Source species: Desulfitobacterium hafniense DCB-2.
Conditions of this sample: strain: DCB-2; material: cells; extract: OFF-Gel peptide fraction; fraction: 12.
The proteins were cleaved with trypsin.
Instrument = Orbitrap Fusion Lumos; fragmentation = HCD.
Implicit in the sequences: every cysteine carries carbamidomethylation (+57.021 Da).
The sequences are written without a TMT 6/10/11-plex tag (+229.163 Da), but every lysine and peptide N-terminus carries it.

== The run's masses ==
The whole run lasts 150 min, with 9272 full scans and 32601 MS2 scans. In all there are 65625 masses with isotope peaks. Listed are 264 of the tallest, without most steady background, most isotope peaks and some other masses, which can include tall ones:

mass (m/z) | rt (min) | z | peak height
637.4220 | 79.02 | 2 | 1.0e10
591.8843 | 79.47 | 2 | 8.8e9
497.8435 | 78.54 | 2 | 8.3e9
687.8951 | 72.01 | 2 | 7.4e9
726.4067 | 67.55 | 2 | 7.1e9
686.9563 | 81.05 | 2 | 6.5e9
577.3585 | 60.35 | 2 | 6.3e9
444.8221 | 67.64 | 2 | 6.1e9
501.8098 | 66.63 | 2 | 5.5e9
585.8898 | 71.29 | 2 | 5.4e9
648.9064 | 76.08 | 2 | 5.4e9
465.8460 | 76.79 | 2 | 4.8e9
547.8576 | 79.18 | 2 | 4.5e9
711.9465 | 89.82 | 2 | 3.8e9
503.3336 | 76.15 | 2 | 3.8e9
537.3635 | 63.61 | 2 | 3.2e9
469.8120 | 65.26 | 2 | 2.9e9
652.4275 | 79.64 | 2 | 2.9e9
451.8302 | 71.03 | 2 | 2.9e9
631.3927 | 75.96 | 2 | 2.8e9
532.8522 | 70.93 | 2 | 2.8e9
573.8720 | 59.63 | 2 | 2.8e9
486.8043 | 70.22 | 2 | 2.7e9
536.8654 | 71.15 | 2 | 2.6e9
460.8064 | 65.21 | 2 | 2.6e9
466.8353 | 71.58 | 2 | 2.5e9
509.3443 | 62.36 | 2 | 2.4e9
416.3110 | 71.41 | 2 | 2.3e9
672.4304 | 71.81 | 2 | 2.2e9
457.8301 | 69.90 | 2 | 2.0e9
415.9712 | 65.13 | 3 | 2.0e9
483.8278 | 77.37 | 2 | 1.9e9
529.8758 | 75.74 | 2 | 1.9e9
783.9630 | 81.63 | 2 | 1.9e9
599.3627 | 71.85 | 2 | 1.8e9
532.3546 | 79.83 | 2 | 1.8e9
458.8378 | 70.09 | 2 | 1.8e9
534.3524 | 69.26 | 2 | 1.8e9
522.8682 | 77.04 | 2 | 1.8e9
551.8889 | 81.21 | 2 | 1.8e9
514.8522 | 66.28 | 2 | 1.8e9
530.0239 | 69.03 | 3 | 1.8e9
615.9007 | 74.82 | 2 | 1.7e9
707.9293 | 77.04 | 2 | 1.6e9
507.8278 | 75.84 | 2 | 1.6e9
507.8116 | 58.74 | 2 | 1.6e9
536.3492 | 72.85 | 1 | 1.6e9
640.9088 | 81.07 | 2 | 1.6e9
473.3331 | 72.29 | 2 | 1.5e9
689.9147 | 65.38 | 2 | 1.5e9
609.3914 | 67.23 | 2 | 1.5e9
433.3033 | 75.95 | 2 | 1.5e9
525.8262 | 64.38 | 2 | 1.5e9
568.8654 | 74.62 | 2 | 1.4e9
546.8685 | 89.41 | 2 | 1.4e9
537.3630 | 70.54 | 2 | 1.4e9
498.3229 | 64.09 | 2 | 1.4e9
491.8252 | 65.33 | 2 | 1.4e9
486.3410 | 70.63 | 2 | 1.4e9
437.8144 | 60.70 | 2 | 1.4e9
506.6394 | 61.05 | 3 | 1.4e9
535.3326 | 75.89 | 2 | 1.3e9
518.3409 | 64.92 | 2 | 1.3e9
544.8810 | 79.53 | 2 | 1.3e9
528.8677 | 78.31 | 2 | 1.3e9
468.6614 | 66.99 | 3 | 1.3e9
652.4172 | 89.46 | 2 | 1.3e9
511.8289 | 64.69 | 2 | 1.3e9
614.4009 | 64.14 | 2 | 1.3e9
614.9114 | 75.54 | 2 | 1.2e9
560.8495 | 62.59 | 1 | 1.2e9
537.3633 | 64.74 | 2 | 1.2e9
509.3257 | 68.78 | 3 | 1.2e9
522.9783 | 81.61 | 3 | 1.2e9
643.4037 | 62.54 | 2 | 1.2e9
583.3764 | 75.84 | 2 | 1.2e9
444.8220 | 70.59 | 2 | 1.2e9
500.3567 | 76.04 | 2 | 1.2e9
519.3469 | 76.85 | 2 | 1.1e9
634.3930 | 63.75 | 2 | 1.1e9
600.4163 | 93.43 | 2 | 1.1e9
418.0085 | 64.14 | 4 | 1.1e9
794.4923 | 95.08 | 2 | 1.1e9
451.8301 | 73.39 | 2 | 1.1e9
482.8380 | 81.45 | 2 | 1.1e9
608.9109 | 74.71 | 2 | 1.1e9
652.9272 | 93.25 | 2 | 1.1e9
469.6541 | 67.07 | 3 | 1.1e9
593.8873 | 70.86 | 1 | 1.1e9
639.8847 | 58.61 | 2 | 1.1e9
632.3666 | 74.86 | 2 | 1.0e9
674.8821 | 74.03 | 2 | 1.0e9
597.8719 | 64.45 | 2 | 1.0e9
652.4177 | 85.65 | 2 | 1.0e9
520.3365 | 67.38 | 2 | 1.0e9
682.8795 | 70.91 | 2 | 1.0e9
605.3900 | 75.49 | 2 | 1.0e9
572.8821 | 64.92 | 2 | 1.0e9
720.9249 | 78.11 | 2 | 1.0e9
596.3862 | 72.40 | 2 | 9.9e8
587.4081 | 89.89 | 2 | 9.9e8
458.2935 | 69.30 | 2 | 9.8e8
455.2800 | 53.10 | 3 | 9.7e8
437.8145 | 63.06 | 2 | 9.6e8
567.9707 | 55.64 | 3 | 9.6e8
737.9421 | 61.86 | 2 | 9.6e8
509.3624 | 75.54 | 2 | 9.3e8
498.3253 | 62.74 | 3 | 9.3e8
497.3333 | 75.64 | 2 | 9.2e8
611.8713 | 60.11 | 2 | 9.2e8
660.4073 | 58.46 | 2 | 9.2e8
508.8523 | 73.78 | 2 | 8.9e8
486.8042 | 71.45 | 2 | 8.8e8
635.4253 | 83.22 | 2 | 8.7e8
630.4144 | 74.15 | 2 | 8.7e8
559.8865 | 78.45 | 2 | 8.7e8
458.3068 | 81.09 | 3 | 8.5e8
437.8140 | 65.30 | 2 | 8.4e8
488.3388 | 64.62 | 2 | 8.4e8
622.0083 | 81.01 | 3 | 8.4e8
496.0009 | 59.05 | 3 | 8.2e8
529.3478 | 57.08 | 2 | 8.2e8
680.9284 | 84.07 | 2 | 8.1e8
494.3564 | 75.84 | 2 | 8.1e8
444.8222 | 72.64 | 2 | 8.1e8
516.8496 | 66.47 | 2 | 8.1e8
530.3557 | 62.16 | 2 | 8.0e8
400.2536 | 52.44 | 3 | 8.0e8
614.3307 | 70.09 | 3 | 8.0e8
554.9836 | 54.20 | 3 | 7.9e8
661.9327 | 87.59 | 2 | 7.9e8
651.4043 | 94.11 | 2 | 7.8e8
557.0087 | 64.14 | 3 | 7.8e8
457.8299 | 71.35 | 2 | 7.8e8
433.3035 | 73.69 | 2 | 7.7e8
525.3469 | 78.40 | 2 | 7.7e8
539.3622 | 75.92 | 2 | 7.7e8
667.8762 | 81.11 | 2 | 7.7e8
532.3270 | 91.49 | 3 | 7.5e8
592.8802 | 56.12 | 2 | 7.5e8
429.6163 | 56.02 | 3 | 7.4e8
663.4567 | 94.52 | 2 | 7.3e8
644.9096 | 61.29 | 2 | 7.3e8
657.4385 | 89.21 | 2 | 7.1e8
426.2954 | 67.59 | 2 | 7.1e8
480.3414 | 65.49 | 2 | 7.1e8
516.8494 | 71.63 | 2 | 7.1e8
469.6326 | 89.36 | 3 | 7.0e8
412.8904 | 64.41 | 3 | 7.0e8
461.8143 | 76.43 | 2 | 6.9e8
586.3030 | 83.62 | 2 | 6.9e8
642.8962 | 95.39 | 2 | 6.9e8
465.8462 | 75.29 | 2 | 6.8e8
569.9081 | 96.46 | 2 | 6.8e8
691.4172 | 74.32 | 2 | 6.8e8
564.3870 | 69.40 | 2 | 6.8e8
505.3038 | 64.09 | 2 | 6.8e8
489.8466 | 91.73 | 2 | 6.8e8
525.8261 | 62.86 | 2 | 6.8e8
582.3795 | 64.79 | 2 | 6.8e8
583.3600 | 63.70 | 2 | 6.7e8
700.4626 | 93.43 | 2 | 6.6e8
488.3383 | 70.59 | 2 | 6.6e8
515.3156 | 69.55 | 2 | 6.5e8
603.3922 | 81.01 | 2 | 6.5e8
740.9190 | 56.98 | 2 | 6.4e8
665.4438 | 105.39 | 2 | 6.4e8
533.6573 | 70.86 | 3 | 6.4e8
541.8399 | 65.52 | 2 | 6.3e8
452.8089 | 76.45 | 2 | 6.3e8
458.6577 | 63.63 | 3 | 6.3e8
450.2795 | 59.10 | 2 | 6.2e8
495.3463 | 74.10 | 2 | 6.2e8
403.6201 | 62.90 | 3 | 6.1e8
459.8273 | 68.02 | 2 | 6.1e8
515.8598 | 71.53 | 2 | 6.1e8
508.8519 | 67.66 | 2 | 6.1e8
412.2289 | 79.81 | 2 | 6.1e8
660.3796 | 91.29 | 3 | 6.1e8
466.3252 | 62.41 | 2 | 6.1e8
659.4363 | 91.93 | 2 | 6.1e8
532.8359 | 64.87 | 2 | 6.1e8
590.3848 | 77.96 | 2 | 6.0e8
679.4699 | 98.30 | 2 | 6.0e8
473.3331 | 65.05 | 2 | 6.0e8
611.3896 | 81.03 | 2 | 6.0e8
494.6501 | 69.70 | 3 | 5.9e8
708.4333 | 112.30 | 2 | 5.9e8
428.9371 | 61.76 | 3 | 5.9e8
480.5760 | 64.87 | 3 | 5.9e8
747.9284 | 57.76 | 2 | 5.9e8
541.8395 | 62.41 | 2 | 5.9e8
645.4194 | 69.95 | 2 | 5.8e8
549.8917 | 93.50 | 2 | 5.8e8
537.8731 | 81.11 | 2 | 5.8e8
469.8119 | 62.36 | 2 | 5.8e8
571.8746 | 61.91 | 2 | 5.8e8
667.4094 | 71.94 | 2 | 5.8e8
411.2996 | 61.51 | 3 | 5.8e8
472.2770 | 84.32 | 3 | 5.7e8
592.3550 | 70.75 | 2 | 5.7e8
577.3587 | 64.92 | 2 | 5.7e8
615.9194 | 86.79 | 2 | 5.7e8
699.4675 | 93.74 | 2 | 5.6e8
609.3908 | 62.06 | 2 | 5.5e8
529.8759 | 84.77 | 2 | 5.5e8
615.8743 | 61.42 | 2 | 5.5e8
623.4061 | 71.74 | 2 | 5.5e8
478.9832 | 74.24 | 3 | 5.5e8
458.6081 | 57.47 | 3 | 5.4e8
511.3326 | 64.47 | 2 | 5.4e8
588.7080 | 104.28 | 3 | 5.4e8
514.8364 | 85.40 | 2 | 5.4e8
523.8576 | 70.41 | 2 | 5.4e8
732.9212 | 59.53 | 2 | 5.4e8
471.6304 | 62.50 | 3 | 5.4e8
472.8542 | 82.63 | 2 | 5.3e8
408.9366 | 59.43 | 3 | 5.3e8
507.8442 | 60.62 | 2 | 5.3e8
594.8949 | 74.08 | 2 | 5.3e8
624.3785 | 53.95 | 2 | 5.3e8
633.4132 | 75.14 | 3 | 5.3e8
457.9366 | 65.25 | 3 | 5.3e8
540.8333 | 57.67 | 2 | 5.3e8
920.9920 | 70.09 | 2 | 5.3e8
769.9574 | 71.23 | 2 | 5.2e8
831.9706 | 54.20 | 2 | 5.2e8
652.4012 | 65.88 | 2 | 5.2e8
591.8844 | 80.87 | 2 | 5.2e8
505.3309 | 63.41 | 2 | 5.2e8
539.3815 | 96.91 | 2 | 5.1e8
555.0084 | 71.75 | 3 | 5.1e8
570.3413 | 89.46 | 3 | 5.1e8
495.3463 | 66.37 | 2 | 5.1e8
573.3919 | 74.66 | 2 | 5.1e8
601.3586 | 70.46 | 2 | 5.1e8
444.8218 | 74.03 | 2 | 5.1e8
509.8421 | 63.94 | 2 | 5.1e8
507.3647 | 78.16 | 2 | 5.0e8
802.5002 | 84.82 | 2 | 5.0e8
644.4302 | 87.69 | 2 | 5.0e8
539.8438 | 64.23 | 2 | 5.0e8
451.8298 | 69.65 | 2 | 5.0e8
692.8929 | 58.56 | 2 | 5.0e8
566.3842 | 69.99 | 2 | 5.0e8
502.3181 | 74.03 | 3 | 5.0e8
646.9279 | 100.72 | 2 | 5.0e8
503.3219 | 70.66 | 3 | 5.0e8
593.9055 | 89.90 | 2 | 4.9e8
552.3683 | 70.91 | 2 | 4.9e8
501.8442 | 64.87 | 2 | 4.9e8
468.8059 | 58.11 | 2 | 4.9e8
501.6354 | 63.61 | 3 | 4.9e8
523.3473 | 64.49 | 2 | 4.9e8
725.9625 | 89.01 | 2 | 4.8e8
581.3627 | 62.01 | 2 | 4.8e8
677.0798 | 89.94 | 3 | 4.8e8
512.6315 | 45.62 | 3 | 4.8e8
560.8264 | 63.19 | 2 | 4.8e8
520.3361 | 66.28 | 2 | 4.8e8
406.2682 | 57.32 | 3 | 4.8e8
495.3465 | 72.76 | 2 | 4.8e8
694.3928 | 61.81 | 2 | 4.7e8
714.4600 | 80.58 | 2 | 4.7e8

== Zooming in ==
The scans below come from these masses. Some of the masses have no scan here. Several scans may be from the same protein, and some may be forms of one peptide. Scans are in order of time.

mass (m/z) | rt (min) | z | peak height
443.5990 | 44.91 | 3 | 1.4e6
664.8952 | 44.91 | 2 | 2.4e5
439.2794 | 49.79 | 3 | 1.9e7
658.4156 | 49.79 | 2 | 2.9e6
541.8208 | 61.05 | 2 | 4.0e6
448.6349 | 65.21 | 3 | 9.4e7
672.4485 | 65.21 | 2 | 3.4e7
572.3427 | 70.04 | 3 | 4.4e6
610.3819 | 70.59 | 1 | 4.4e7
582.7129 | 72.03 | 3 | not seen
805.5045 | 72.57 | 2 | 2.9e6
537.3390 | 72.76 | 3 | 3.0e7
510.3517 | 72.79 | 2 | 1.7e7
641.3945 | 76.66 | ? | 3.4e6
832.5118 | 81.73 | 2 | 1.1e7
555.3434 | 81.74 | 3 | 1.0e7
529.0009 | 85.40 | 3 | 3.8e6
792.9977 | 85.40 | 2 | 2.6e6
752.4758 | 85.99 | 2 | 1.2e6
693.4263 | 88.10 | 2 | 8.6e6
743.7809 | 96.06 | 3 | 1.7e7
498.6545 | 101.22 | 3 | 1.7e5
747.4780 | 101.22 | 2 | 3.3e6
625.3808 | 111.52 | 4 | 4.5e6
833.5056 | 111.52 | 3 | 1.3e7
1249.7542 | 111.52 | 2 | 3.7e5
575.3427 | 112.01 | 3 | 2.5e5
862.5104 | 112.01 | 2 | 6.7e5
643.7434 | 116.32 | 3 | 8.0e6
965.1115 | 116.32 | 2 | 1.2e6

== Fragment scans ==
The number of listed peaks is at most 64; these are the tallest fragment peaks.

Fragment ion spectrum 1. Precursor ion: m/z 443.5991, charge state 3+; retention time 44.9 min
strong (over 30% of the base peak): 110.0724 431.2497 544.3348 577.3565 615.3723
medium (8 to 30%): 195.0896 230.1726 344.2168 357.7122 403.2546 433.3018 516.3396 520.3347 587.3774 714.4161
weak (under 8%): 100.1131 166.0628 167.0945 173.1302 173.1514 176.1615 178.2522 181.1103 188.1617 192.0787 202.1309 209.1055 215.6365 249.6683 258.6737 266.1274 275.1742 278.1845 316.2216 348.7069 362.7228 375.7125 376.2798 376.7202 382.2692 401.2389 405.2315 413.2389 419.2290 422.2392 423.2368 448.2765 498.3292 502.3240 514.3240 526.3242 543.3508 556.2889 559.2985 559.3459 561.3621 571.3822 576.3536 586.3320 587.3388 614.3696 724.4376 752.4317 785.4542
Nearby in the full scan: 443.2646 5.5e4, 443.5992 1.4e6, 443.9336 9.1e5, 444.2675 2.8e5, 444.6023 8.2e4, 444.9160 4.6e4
Assigned peaks:
imm H 110.07
internal-HG-CO 167.09
internal-AH-CO 181.11
internal-HG 195.09
internal-AH 209.11
whole tag 230.17
internal-AHG 266.13
a1 316.22
b1 344.22
y5-H2O++ 348.71
y5++ 357.71
y1 376.28
b5++ 376.72
a2 403.25
b6++ 405.23
b2-H2O 413.24
b2 431.25
y2 433.30
y3-H2O 502.32
a3 516.34
y3 520.33
b3-H2O 526.32
b3 544.33
y4-H2O 559.35
y4 577.36
a4 587.38
b4 615.37
y5 714.42
a5 724.44
b5 752.43
y6 785.45
Rank 1: NSIAHGSGK
Estimated confidence: near certain, 99%
Alternatives: none found
Protein: MAE-28990/MAE-18760-like HEPN domain-containing protein (Dhaf_0644, B8FVS3)

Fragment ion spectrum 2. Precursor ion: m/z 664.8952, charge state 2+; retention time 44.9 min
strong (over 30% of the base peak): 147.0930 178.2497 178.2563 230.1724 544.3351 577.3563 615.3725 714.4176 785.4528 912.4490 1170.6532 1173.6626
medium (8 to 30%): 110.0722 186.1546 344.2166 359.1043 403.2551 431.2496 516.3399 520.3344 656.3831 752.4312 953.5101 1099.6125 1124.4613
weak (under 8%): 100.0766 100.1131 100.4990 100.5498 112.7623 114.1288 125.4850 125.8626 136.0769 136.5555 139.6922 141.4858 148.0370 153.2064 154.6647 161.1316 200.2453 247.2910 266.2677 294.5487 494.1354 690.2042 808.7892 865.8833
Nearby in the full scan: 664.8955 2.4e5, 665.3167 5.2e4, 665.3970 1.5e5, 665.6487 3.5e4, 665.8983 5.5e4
The same neutral mass as scan 1, in a different charge state and at about the same time. Shared peaks include scan 1's b2, b3, b4, b5, y3, y4, y5 and y6.
Assigned peaks:
imm H 110.07
whole tag 230.17
b1 344.22
a2 403.26
b2 431.25
a3 516.34
y3 520.33
b3 544.34
y4 577.36
b4 615.37
p-NH3++ 656.38
y5 714.42
b5 752.43
y6 785.45
b8 953.51
Rank 1: NSIAHGSGK
Estimated confidence: near certain, 99%
Alternatives: none found
Protein: MAE-28990/MAE-18760-like HEPN domain-containing protein (Dhaf_0644, B8FVS3)

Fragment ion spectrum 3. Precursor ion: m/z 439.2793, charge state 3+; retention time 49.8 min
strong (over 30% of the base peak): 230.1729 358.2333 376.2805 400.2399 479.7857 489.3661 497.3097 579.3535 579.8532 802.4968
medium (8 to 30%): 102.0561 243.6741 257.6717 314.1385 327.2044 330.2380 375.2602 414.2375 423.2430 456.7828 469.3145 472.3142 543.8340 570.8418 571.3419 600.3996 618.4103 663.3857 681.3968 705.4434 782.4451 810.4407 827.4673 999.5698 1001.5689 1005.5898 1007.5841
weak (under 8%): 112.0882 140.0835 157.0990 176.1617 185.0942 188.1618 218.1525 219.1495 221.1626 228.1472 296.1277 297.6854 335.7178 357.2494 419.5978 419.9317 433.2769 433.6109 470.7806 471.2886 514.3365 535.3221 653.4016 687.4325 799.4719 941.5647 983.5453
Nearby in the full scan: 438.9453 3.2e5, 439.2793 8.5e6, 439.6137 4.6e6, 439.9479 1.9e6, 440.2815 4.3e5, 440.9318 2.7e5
Assigned peaks:
imm E 102.06
imm R-NH3 112.09
internal-PS-CO 157.10
internal-PS 185.09
whole tag 230.17
b2++ 257.67
internal-PSE-H2O 296.13
b3-NH3++ 297.69
internal-PSE 314.14
a1 330.24
b1 358.23
y1 376.28
b5++ 414.24
p-H2O+++ 433.28
p-H2O+++ M+1 433.61
b6++ 470.78
y6-NH3++ 471.29
y2 489.37
b2-NH3 497.31
b2 514.34
y3-H2O 600.40
y3 618.41
b4-NH3 681.40
y4-H2O 687.43
y4 705.44
a5 799.47
y5 802.50
b5-NH3 810.44
b5 827.47
y6-NH3 941.56
Rank 1: QRPSEIK
Estimated confidence: near certain, 99%
Alternatives: none found
Protein: Keratin, type I cytoskeletal 16 (KRT16, P08779, Homo sapiens) (or a close relative), a common contaminant

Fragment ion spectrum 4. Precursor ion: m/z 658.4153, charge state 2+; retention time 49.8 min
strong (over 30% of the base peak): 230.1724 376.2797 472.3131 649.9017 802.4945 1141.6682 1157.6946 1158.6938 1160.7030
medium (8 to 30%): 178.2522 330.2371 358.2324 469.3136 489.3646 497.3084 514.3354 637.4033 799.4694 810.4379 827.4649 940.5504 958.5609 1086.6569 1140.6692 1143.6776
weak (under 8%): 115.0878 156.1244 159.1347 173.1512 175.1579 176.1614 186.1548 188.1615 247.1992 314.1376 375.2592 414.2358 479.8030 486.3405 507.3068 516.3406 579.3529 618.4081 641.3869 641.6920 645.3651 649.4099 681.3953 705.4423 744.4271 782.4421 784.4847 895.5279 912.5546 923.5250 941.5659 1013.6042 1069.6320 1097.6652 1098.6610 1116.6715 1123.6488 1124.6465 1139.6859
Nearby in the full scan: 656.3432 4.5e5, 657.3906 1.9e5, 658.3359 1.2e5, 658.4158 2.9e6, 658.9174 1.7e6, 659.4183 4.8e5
The same neutral mass as scan 3, at another charge and at about the same time. Shared peaks include scan 3's b2, b5, b5++, y1, y2, y3, y4 and y5.
Assigned peaks:
whole tag 230.17
internal-PSE 314.14
a1 330.24
b1 358.23
y1 376.28
b5++ 414.24
y6++ 479.80
a2 486.34
y2 489.36
b2-NH3 497.31
b2 514.34
y3 618.41
p-H2O++ 649.41
p-NH3++ 649.90
b4-NH3 681.40
y4 705.44
y5-H2O 784.48
a5 799.47
y5 802.49
b5-NH3 810.44
b5 827.46
a6 912.55
b6-NH3 923.53
b6 940.55
y6-NH3 941.57
Rank 1: QRPSEIK
Estimated confidence: near certain, 99%
Alternatives: none found
Protein: Keratin, type I cytoskeletal 16 (KRT16, P08779, Homo sapiens) (or a close relative), a common contaminant

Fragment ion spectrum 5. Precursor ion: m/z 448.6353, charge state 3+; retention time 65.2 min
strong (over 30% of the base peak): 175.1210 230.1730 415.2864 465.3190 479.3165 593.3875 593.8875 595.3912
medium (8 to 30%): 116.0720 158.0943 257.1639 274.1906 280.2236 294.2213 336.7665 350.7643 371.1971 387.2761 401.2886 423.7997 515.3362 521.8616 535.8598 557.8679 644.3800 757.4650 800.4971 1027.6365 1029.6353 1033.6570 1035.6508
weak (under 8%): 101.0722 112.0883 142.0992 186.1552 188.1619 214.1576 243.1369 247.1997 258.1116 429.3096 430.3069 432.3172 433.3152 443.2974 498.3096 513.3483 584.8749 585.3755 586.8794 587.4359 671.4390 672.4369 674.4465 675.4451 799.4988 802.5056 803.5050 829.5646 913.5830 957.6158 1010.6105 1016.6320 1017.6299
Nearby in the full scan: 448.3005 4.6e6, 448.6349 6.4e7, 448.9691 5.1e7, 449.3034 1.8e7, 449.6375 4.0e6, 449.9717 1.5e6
Assigned peaks:
imm Q 101.07
imm R-NH3 112.09
y1-NH3 158.09
y1 175.12
whole tag 230.17
internal-IE 243.14
y2-NH3 257.16
internal-EQ 258.11
y2 274.19
b1++ 294.22
b2++ 350.76
internal-IEQ 371.20
y3 387.28
b3++ 415.29
b4++ 479.32
y4-NH3 498.31
y4 515.34
b5++ 535.86
b1 587.44
y5 644.38
y6 757.47
b3 829.56
b4 957.62
Rank 1: KIEQIVR
Estimated confidence: near certain, 99%
Alternatives: none found
Protein: Proline--tRNA ligase (proS, B8FR28)

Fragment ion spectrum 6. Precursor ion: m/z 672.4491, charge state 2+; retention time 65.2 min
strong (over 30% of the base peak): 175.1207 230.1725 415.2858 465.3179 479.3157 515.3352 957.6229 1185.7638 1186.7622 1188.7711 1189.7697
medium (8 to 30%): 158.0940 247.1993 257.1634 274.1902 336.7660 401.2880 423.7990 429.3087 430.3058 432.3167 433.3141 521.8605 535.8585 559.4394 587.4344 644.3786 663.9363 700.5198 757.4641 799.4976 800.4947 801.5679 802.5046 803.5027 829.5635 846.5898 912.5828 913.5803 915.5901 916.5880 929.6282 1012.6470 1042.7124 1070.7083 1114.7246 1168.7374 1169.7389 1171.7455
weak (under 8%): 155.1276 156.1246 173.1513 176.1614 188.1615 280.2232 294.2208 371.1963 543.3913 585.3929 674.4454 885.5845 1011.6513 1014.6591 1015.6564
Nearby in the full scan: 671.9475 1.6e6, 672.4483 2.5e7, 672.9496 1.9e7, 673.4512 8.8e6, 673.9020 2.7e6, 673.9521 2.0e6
The same neutral mass as scan 5, in a different charge state and at about the same time. Shared peaks include that scan's b4, b4++, b5++, y1, y2, y4, y5 and y6.
Assigned peaks:
y1-NH3 158.09
y1 175.12
whole tag 230.17
y2-NH3 257.16
y2 274.19
internal-IEQ 371.20
b4++ 479.32
y4 515.34
b5++ 535.86
a1 559.44
b6++ 585.39
b1 587.43
y5 644.38
p-NH3++ 663.94
b2 700.52
y6 757.46
a3 801.57
b3 829.56
a4 929.63
b4 957.62
a5 1042.71
b5 1070.71
Rank 1: KIEQIVR
Estimated confidence: near certain, 99%
Alternatives: none found
Protein: Proline--tRNA ligase (proS, B8FR28)

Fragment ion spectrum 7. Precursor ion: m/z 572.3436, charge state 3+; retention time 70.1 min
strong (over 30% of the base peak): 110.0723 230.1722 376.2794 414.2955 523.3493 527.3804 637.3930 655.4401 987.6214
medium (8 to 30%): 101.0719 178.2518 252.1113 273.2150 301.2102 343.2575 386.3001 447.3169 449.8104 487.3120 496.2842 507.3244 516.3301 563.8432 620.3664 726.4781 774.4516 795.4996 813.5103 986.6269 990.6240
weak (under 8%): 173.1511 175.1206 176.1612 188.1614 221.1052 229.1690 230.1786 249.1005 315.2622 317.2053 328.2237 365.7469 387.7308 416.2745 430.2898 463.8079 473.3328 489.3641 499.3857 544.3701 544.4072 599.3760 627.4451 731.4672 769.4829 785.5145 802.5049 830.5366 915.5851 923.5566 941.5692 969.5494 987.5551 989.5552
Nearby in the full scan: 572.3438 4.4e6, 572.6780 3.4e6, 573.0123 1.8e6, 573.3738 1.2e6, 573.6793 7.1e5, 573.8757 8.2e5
Assigned peaks:
imm Q 101.07
imm H 110.07
whole tag 230.17
internal-HN 252.11
a1 273.22
b1 301.21
y1 376.28
a2 386.30
y4++ 387.73
b2 414.30
a3 499.39
y2 523.35
b3 527.38
y3-NH3 620.37
a4 627.45
y3 637.39
b4 655.44
b5 726.48
y4 774.45
a6 785.51
b6-H2O 795.50
b6 813.51
b7-H2O 923.56
b7 941.57
y6 989.56
Rank 1: AIIQASQHNFK
Estimated confidence: near certain, 99%
Alternatives: none found
Protein: Replication restart protein PriA (priA, B8FS82)

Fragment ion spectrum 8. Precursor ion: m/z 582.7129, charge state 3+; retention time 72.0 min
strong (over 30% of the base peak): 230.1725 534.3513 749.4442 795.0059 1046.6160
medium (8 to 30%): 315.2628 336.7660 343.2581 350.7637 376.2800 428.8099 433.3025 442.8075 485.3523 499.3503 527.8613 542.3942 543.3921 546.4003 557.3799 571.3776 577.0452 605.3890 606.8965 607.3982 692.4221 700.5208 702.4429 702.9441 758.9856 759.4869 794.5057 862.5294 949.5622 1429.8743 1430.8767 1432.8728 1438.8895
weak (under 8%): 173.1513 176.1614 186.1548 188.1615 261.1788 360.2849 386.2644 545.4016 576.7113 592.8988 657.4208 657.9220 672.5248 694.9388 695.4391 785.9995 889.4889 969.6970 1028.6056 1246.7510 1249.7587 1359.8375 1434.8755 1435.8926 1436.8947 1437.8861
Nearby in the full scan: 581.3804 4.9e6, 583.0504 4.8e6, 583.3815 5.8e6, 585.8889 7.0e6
Assigned peaks:
whole tag 230.17
a1 315.26
b1 343.26
b2++ 350.76
y1 376.28
y2 433.30
b4++ 442.81
b5++ 499.35
b6++ 527.86
y3 534.35
b7++ 571.38
p-H2O+++ 576.71
p-NH3+++ 577.05
y4 605.39
b8++ 606.90
b8++ M+1 607.40
b9++ 657.42
b9++ M+1 657.92
a2 672.52
y5 692.42
b2 700.52
y10++ 702.44
y10++ M+1 702.94
y6 749.44
y7 862.53
y8 949.56
y9-H2O 1028.61
y9 1046.62
Rank 1: LKPSLGSATGK
Estimated confidence: near certain, 99%
Alternatives: none found
Protein: Cobalamin B12-binding domain protein (Dhaf_1835, B8FQI7)

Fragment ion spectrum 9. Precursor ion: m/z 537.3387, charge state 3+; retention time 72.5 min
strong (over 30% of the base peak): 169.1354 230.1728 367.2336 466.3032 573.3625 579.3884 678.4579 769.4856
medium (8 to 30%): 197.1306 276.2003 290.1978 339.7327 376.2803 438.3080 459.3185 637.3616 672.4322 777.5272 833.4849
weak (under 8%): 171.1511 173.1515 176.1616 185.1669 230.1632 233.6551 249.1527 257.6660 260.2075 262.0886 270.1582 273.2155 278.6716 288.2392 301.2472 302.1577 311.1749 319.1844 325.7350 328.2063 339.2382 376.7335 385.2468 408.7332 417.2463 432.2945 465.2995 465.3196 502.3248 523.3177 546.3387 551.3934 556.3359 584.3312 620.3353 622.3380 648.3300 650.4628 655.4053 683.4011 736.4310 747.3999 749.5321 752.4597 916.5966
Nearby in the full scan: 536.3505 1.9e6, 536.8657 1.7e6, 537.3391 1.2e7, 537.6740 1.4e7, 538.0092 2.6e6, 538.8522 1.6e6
Assigned peaks:
internal-VP-CO 169.14
internal-VP 197.13
whole tag 230.17
b2++ 233.66
internal-NM(ox) 262.09
b3++ 290.20
internal-PVN 311.17
y3++ 319.18
a1 339.24
b4++ 339.73
b1 367.23
y1 376.28
y5-CH4SO++ 385.25
y5-NH3++ 408.73
y5++ 417.25
a2 438.31
y2-CH4SO 459.32
b2 466.30
y2 523.32
a3 551.39
y3-CH4SO 573.36
b3 579.39
y3-NH3 620.34
y3 637.36
a4 650.46
y4-CH4SO 672.43
b4 678.46
y4 736.43
a5 749.53
y5-CH4SO 769.49
b5 777.53
y5 833.48
Rank 1: HVIVVPVNM(ox)K
Estimated confidence: near certain, 99%
Alternatives: none found
Protein: Proline--tRNA ligase (proS, B8FR28)

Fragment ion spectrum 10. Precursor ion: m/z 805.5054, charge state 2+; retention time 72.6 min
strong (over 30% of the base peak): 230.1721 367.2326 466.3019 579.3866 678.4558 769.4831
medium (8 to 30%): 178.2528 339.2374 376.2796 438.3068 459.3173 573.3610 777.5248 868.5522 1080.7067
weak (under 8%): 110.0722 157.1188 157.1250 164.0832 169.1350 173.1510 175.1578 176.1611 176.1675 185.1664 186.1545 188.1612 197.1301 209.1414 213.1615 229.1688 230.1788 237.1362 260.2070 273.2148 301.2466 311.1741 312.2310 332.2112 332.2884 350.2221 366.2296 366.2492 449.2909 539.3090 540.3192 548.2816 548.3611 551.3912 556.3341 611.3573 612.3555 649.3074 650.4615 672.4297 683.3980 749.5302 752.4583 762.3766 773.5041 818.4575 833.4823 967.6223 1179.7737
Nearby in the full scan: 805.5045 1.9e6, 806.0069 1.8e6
Same neutral mass as scan 9, at another charge and at about the same time. The peaks in common include that scan's b1, b2, b3, b4, b5, y1 and y5.
Assigned peaks:
imm H 110.07
internal-VP-CO 169.14
internal-VI-CO 185.17
internal-VP 197.13
internal-VI 213.16
whole tag 230.17
internal-PVN 311.17
internal-VIV 312.23
a1 339.24
b1 367.23
y1 376.28
a2 438.31
y2-CH4SO 459.32
b2 466.30
a3 551.39
y3-CH4SO 573.36
b3 579.39
a4 650.46
y4-CH4SO 672.43
b4 678.46
a5 749.53
y5-CH4SO 769.48
p-CH4SO++ 773.50
b5 777.52
y5 833.48
y6-CH4SO 868.55
y7-CH4SO 967.62
y8-CH4SO 1080.71
y9-CH4SO 1179.77
Rank 1: HVIVVPVNM(ox)K
Estimated confidence: very likely, 95%
Alternatives: HVIVVP(ox)VNMK (long shot, 5%)
Protein: Proline--tRNA ligase (proS, B8FR28)

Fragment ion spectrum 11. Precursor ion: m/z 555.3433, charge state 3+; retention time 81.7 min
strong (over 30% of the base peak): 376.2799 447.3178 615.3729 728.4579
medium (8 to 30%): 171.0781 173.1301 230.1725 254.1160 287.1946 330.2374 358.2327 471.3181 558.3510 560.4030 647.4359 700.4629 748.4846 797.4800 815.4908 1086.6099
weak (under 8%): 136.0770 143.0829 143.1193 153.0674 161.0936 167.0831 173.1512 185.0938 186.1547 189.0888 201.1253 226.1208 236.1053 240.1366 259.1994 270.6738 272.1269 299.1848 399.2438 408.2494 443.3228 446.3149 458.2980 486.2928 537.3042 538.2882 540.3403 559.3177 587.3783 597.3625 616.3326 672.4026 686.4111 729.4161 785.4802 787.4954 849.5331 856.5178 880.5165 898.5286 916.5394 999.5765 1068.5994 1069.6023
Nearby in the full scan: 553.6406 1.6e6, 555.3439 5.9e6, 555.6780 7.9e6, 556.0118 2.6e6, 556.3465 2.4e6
Assigned peaks:
internal-ST-CO 161.09
internal-ST-H2O 171.08
internal-LS-CO 173.13
internal-ST 189.09
internal-LS 201.13
whole tag 230.17
a1 330.24
b1 358.23
y1 376.28
a2 443.32
y2 447.32
b2 471.32
b3-H2O 540.34
b3 558.35
y3 560.40
a4 587.38
y10++ 597.36
b4 615.37
y4 647.44
a5 700.46
b5 728.46
y5 748.48
a6 787.50
b6-H2O 797.48
b6 815.49
y6 849.53
b7-H2O 898.53
b7 916.54
b8-H2O 999.58
b9-H2O 1086.61
Rank 1: QLSGISTTSIAK
Estimated confidence: near certain, 99%
Alternatives: none found
Protein: Transcriptional regulator, XRE family (Dhaf_0636, B8FV55)

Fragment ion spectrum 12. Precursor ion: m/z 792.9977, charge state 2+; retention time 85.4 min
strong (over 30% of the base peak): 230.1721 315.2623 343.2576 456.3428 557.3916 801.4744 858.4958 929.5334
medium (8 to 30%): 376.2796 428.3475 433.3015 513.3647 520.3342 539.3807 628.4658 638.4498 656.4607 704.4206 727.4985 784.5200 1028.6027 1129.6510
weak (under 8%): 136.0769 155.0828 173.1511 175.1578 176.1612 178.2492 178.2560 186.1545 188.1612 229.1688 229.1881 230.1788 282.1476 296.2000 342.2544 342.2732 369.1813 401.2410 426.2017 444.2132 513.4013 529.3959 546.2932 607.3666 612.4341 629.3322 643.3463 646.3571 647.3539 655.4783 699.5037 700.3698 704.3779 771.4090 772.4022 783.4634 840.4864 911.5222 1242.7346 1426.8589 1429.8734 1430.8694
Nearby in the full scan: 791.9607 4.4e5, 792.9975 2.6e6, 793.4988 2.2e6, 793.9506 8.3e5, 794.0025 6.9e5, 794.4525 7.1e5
Assigned peaks:
internal-GP 155.08
whole tag 230.17
internal-PPS 282.15
a1 315.26
b1 343.26
internal-PPSS 369.18
y1 376.28
y6++ 401.24
internal-PPSSG 426.20
a2 428.35
y2 433.30
b2 456.34
y3 520.33
a3 529.40
b3-H2O 539.38
b3 557.39
y4 607.37
a4 628.47
b4-H2O 638.45
b4 656.46
a5 699.50
y5 704.42
b5 727.50
y6-H2O 783.46
b6 784.52
y6 801.47
y7-H2O 840.49
y7 858.50
y8-H2O 911.52
y8 929.53
y9 1028.60
y10 1129.65
y11 1242.73
Rank 1: LITVAGPPSSGK
Estimated confidence: near certain, 99%
Alternatives: none found
Protein: Cobalamin synthesis protein P47K (Dhaf_4262, B8FUJ7)

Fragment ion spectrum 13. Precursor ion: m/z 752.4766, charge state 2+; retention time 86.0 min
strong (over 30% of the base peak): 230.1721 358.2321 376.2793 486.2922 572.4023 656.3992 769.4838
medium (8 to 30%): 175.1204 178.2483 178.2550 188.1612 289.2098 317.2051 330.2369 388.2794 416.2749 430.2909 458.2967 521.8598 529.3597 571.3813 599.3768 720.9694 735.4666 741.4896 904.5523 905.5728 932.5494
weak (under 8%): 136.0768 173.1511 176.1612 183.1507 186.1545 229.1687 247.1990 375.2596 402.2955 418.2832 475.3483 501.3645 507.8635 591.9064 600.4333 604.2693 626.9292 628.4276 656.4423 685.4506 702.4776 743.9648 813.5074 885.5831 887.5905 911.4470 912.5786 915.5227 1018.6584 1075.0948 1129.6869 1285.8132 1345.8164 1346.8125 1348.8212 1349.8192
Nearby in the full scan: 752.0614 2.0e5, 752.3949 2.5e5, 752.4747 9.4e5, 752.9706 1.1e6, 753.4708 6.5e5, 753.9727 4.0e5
Assigned peaks:
imm Y 136.08
whole tag 230.17
a1 330.24
b1 358.23
y1 376.28
a2 458.30
y2 475.35
b2 486.29
a3 571.38
y3 572.40
b3 599.38
b4 656.40
y4 735.47
a5 741.49
p-NH3++ 743.96
b5 769.48
a6 904.55
y6 905.57
b6-NH3 915.52
b6 932.55
y7 1018.66
y8-NH3 1129.69
Rank 1: QQLGLYPVK
Estimated confidence: near certain, 99%
Alternatives: none found
Protein: Efflux transporter, RND family, MFP subunit (Dhaf_4521, B8FWM4)

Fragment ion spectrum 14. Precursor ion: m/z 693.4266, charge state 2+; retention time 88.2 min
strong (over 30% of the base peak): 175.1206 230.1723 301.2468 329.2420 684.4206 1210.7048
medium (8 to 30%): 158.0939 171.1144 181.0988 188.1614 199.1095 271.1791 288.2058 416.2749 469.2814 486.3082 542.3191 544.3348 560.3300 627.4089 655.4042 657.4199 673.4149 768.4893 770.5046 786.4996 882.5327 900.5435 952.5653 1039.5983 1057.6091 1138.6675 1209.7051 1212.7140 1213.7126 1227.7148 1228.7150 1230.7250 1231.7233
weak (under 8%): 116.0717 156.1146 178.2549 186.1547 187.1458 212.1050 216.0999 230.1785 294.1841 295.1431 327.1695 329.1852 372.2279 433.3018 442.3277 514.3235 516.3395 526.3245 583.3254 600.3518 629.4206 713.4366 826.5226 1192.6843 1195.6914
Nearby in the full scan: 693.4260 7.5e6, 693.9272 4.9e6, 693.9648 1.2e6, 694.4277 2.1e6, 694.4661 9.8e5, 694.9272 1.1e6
Assigned peaks: no ion series assigned
Rank 1: none found

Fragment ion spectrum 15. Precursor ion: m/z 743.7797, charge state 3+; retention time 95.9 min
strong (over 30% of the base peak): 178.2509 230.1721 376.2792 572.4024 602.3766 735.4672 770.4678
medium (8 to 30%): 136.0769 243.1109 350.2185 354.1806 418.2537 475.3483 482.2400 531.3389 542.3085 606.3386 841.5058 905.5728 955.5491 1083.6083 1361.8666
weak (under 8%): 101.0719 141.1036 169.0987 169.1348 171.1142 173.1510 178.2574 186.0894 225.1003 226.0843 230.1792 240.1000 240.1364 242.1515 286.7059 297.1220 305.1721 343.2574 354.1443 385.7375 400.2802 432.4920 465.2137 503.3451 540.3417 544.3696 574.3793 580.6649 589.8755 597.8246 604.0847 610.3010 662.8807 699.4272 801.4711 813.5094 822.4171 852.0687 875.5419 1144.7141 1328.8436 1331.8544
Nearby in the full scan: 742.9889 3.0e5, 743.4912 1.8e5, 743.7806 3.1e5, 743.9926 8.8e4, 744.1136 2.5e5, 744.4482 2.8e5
Relative to scan 13, this peptide measures about 725.38 Da heavier. Recurring here: that scan's y1, y2, y3, y4 and y6. Moved by the same mass: that scan's b1 to 1083.61 (b9 here).
Assigned peaks:
imm Q 101.07
imm Y 136.08
internal-AP-CO 141.10
internal-AP 169.10
internal-LG 171.11
internal-AN 186.09
whole tag 230.17
internal-APA 240.14
internal-QL 242.15
internal-NQ 243.11
y3++ 286.71
internal-PAAN 354.18
y1 376.28
b2 418.25
y2 475.35
internal-PAANQ 482.24
a3 503.35
b3 531.34
y3 572.40
a4 574.38
b4 602.38
internal-PAANQQ 610.30
b5 699.43
y4 735.47
b6 770.47
a7 813.51
b7 841.51
y6 905.57
b8 955.55
b9 1083.61
Rank 1: TSLAPAANQQLGLYPVK
Estimated confidence: near certain, 99%
Alternatives: none found
Protein: Efflux transporter, RND family, MFP subunit (Dhaf_4521, B8FWM4)

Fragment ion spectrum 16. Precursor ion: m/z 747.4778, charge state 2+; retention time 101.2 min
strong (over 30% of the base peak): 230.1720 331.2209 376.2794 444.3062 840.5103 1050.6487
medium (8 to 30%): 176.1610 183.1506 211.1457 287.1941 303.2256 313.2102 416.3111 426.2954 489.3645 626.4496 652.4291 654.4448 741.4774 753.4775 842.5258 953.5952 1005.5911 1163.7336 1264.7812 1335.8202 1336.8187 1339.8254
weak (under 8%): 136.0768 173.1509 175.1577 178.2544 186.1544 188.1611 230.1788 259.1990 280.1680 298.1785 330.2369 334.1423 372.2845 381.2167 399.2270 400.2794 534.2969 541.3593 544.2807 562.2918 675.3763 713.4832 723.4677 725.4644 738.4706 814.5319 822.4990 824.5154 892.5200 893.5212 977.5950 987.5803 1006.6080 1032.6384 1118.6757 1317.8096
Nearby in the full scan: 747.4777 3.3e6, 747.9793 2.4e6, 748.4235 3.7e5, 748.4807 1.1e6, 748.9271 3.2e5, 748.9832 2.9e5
Assigned peaks:
imm Y 136.08
internal-LP-CO 183.15
internal-LP 211.15
whole tag 230.17
internal-PLS-H2O 280.17
internal-PLS 298.18
a1 303.23
b1 331.22
y1 376.28
internal-PLST 399.23
a2 416.31
b2-H2O 426.30
b2 444.31
y2 489.36
b3 541.36
internal-PLSTY 562.29
a4 626.45
y3 652.43
b4 654.44
internal-PLSTYL 675.38
a5 713.48
b5-H2O 723.47
p-H2O++ 738.47
b5 741.48
y4 753.48
a6 814.53
y5-H2O 822.50
b6-H2O 824.52
y5 840.51
b6 842.53
y6 953.60
a7 977.60
b7-H2O 987.58
b7 1005.59
y7-H2O 1032.64
y7 1050.65
b8 1118.68
y8 1163.73
Rank 1: TLPLSTYLK
Estimated confidence: near certain, 99%
Alternatives: none found
Protein: Replication restart protein PriA (priA, B8FS82)

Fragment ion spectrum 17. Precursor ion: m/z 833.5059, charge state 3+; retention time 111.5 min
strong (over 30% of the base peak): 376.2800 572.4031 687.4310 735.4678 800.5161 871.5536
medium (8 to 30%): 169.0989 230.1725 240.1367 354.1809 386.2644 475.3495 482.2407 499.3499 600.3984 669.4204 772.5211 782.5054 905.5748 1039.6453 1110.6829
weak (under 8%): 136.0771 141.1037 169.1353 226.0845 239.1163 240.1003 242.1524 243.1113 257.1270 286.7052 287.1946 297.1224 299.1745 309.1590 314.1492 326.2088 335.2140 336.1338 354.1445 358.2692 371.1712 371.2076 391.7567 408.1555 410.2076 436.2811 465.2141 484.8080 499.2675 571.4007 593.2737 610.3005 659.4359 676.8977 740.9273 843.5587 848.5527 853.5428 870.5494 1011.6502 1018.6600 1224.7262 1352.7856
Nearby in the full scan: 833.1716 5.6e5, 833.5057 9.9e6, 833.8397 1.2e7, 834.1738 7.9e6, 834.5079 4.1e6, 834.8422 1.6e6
Against scan 15, the neutral mass is about 269.18 Da heavier. Shared peaks include scan 15's y1, y2, y3, y3++, y4 and y6. Moved by the same mass: scan 15's b2 to 687.43 (b5 here), b3 to 800.52 (b6 here), b4 to 871.55 (b7 here), b6 to 1039.65 (b9 here), b7 to 1110.68 (b10 here).
Assigned peaks:
imm Y 136.08
internal-AP-CO 141.10
internal-AP 169.10
whole tag 230.17
internal-APA 240.14
internal-QL 242.15
internal-NQ 243.11
internal-QQ 257.13
y3++ 286.71
b1 287.19
internal-QLG 299.17
internal-ANQ 314.15
internal-PAAN 354.18
a2 358.27
internal-NQQ 371.17
y1 376.28
b2 386.26
y2 475.35
internal-PAANQ 482.24
b3 499.35
y3 572.40
b4 600.40
internal-PAANQQ 610.30
a5 659.44
b5-H2O 669.42
b5 687.43
y4 735.47
a6 772.52
b6-H2O 782.51
b6 800.52
a7 843.56
y5 848.55
b7-H2O 853.54
b7 871.55
y6 905.57
a9 1011.65
y7 1018.66
b9 1039.65
b10 1110.68
b11 1224.73
b12 1352.79
Rank 1: GVLTSLAPAANQQLGLYPVK
Estimated confidence: near certain, 99%
Alternatives: none found
Protein: Efflux transporter, RND family, MFP subunit (Dhaf_4521, B8FWM4)

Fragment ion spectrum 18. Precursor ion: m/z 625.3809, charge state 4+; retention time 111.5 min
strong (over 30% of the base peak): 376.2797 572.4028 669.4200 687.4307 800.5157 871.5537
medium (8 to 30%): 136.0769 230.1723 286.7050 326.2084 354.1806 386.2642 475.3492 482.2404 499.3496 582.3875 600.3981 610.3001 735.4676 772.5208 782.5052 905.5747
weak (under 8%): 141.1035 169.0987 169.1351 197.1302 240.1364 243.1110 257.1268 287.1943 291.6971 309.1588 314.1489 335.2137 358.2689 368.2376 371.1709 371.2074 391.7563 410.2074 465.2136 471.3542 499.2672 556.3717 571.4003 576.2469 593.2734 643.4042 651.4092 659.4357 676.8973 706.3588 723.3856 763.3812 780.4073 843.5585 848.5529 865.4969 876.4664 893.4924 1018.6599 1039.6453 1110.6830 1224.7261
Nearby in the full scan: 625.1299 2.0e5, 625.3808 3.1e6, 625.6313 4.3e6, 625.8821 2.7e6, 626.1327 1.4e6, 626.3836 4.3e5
The same neutral mass as scan 17, in a different charge state and at about the same time. The peaks in common include that scan's y1, y2, y3, y3++, y4, y5, y6 and y7.
Assigned peaks:
imm Y 136.08
internal-AP-CO 141.10
internal-AP 169.10
internal-PV-CO 169.14
internal-PV 197.13
whole tag 230.17
internal-APA 240.14
internal-NQ 243.11
internal-QQ 257.13
y3++ 286.71
b1 287.19
internal-ANQ 314.15
internal-PAAN 354.18
a2 358.27
y4++ 368.24
internal-NQQ 371.17
y1 376.28
b2 386.26
a3 471.35
y2 475.35
internal-PAANQ 482.24
b3 499.35
y3 572.40
b4-H2O 582.39
b4 600.40
internal-PAANQQ 610.30
a5 659.44
b5-H2O 669.42
b5 687.43
y4 735.47
a6 772.52
b6-H2O 782.51
b6 800.52
a7 843.56
y5 848.55
b7 871.55
y6 905.57
y7 1018.66
b9 1039.65
b10 1110.68
b11 1224.73
Rank 1: GVLTSLAPAANQQLGLYPVK
Estimated confidence: near certain, 99%
Alternatives: none found
Protein: Efflux transporter, RND family, MFP subunit (Dhaf_4521, B8FWM4)

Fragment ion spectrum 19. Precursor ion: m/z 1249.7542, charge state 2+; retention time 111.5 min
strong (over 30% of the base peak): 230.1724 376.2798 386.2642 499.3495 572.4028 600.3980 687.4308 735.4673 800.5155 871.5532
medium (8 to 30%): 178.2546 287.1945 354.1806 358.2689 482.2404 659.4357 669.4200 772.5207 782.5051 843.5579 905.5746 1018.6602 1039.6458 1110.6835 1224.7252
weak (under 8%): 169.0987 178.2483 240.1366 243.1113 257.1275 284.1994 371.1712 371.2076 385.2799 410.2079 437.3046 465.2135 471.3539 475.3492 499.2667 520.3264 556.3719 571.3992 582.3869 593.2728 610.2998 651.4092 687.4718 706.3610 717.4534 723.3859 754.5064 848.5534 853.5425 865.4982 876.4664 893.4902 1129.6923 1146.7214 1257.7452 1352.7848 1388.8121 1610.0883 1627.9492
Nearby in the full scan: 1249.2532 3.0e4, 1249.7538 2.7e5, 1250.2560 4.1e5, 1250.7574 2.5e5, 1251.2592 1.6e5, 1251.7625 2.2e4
Same neutral mass as scan 18, at another charge and at about the same time. The peaks in common include scan 18's b11, y1, y2, y3, y4, y5, y6 and y7.
Assigned peaks:
internal-AP 169.10
whole tag 230.17
internal-APA 240.14
internal-NQ 243.11
internal-QQ 257.13
internal-LGL 284.20
b1 287.19
internal-PAAN 354.18
a2 358.27
internal-NQQ 371.17
y1 376.28
b2 386.26
a3 471.35
y2 475.35
internal-PAANQ 482.24
b3 499.35
y3 572.40
b4-H2O 582.39
b4 600.40
internal-PAANQQ 610.30
a5 659.44
b5-H2O 669.42
b5 687.43
y4-H2O 717.45
y4 735.47
a6 772.52
b6-H2O 782.51
b6 800.52
a7 843.56
y5 848.55
b7-H2O 853.54
b7 871.55
y6 905.57
y7 1018.66
b9 1039.65
b10 1110.68
y8-NH3 1129.69
y8 1146.72
b11 1224.73
y9-NH3 1257.75
b12 1352.78
y10 1388.81
y13 1627.95
Rank 1: GVLTSLAPAANQQLGLYPVK
Estimated confidence: near certain, 99%
Alternatives: none found
Protein: Efflux transporter, RND family, MFP subunit (Dhaf_4521, B8FWM4)

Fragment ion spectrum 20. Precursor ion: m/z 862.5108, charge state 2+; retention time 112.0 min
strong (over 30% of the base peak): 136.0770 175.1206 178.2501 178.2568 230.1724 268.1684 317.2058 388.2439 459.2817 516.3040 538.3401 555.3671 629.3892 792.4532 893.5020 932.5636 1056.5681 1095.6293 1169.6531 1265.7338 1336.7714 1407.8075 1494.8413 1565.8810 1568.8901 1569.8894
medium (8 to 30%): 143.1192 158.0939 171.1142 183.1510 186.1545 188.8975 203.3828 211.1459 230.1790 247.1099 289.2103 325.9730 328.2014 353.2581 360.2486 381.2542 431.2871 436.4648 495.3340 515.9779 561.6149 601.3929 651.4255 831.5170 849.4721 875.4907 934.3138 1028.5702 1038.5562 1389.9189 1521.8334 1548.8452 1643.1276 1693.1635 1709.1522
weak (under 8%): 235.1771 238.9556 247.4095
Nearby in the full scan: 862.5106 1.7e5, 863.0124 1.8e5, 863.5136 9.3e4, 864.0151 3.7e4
Assigned peaks:
imm Y 136.08
internal-GI-CO 143.12
y1-NH3 158.09
internal-GI 171.11
y1 175.12
internal-LP-CO 183.15
internal-LP 211.15
whole tag 230.17
internal-PLG 268.17
a1 289.21
b1 317.21
y3-NH3 328.20
a2 360.25
internal-LPLG 381.25
b2 388.24
a3 431.29
b3 459.28
b4 516.30
y5-NH3 538.34
y5 555.37
a5 601.39
b5 629.39
y6-NH3 651.43
b6 792.45
y7 831.52
b7-H2O 875.49
b7 893.50
y8 932.56
a8 1028.57
b8-H2O 1038.56
b8 1056.57
y9 1095.63
b9 1169.65
y11 1265.73
y12 1336.77
y13 1407.81
Rank 1: SAAGIYTYLPLGLR
Estimated confidence: near certain, 99%
Alternatives: none found
Protein: Proline--tRNA ligase (proS, B8FR28)

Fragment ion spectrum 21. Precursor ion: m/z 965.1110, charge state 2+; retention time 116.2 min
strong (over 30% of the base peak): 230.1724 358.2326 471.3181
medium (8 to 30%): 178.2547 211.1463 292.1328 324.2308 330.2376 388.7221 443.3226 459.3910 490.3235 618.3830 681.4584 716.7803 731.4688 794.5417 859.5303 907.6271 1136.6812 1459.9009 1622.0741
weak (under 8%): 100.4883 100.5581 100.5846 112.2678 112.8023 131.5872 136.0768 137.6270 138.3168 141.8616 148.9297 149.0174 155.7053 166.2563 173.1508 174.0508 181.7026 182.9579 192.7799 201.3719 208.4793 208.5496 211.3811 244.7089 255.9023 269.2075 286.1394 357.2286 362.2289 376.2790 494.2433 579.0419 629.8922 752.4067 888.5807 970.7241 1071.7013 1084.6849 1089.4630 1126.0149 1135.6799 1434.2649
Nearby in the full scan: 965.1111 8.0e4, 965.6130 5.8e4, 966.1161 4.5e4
Assigned peaks:
imm Y 136.08
internal-LP 211.15
whole tag 230.17
internal-YQ 292.13
internal-LPL 324.23
a1 330.24
b1 358.23
y1 376.28
a2 443.32
b2 471.32
y2 490.32
y3 618.38
b4 681.46
y4 731.47
b5 794.54
y5 859.53
b6 907.63
y7 1135.68
y7 M+1 1136.68
Rank 1: QLPLLLYQIQNK
Estimated confidence: near certain, 99%
Alternatives: none found
Protein: Proline--tRNA ligase (proS, B8FR28)

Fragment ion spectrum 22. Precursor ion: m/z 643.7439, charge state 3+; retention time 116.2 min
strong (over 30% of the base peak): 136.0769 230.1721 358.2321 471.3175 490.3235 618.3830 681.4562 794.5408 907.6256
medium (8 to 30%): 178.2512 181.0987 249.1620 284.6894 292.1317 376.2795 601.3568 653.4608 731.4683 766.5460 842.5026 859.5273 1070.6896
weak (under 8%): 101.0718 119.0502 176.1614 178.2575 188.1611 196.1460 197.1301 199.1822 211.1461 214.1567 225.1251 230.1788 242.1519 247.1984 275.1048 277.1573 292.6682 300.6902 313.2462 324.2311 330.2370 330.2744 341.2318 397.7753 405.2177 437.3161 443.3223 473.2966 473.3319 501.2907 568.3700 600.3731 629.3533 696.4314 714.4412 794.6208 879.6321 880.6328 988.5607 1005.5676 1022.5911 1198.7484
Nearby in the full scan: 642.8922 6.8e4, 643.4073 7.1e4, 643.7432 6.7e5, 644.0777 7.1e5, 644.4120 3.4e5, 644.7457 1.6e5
Same neutral mass as scan 21, at another charge and at about the same time. Shared peaks include that scan's b4, b5, b6, y1, y2, y3, y4 and y5.
Assigned peaks:
imm Q 101.07
imm Y 136.08
internal-LP 211.15
internal-QI-CO 214.16
whole tag 230.17
internal-QI 242.15
internal-LY-CO 249.16
internal-LY 277.16
internal-YQ 292.13
internal-LPL 324.23
a1 330.24
b1 358.23
y1 376.28
internal-LYQ 405.22
internal-LPLL 437.32
a2 443.32
b2 471.32
y2-NH3 473.30
y2 490.32
b3 568.37
y3-H2O 600.37
y3-NH3 601.36
y3 618.38
a4 653.46
b4 681.46
y4-NH3 714.44
y4 731.47
a5 766.55
b5 794.54
y5-NH3 842.50
y5 859.53
a6 879.63
a6 M+1 880.63
b6 907.63
y6-NH3 1005.57
y6 1022.59
b7 1070.69
b8 1198.75
Rank 1: QLPLLLYQIQNK
Estimated confidence: near certain, 99%
Alternatives: none found
Protein: Proline--tRNA ligase (proS, B8FR28)

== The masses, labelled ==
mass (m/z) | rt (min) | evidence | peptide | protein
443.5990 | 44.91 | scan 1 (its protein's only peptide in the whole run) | NSIAHGSGK | MAE-28990/MAE-18760-like HEPN domain-containing protein (B8FVS3) (rests on one peptide)
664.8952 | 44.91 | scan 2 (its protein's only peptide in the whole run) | NSIAHGSGK | MAE-28990/MAE-18760-like HEPN domain-containing protein (B8FVS3) (rests on one peptide)
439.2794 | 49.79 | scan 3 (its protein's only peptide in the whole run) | QRPSEIK | KRT16 of Homo sapiens (or a close relative), a contaminant (rests on one peptide)
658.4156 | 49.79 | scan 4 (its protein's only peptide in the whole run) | QRPSEIK | KRT16 of Homo sapiens (or a close relative), a contaminant (rests on one peptide)
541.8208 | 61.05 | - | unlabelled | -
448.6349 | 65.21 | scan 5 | KIEQIVR | proS
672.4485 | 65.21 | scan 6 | KIEQIVR | proS
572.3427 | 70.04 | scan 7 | AIIQASQHNFK | priA
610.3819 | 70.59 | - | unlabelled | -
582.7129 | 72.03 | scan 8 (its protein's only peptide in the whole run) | LKPSLGSATGK | Cobalamin B12-binding domain protein (B8FQI7) (rests on one peptide)
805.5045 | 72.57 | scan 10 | HVIVVPVNM(ox)K (site uncertain) | proS
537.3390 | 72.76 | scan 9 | HVIVVPVNM(ox)K | proS
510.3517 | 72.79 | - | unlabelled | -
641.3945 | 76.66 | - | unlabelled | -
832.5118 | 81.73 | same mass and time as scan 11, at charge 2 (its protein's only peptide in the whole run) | QLSGISTTSIAK | Transcriptional regulator, XRE family (B8FV55) (rests on one peptide)
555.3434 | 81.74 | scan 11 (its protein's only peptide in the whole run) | QLSGISTTSIAK | Transcriptional regulator, XRE family (B8FV55) (rests on one peptide)
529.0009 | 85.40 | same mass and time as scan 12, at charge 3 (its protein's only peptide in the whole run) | LITVAGPPSSGK | Cobalamin synthesis protein P47K (B8FUJ7) (rests on one peptide)
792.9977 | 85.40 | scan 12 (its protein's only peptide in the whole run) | LITVAGPPSSGK | Cobalamin synthesis protein P47K (B8FUJ7) (rests on one peptide)
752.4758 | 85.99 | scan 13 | QQLGLYPVK | Efflux transporter, RND family, MFP subunit (B8FWM4)
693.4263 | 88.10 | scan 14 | unlabelled | -
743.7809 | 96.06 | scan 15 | TSLAPAANQQLGLYPVK | Efflux transporter, RND family, MFP subunit (B8FWM4)
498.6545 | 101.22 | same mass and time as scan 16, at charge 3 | TLPLSTYLK | priA
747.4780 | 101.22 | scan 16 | TLPLSTYLK | priA
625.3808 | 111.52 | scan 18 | GVLTSLAPAANQQLGLYPVK | Efflux transporter, RND family, MFP subunit (B8FWM4)
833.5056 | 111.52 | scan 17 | GVLTSLAPAANQQLGLYPVK | Efflux transporter, RND family, MFP subunit (B8FWM4)
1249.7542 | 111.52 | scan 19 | GVLTSLAPAANQQLGLYPVK | Efflux transporter, RND family, MFP subunit (B8FWM4)
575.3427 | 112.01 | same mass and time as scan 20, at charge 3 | SAAGIYTYLPLGLR | proS
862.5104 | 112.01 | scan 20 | SAAGIYTYLPLGLR | proS
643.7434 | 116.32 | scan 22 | QLPLLLYQIQNK | proS
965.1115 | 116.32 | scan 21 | QLPLLLYQIQNK | proS

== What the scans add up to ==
- Scans 5, 6, 9, 10, 20, 21 and 22: 4 peptides of Proline--tRNA ligase (proS, B8FR28). These scans cover residues 35-48, 52-58, 127-138 and 474-483 of its 575 residues.
- Scans 7 and 16: 2 peptides of Replication restart protein PriA (priA, B8FS82). These scans cover residues 150-158 and 644-654 of its 775 residues.
- Scans 13, 15, 17, 18 and 19: 3 peptides of Efflux transporter, RND family, MFP subunit (Dhaf_4521, B8FWM4). These scans cover residues 258-277 of its 379 residues.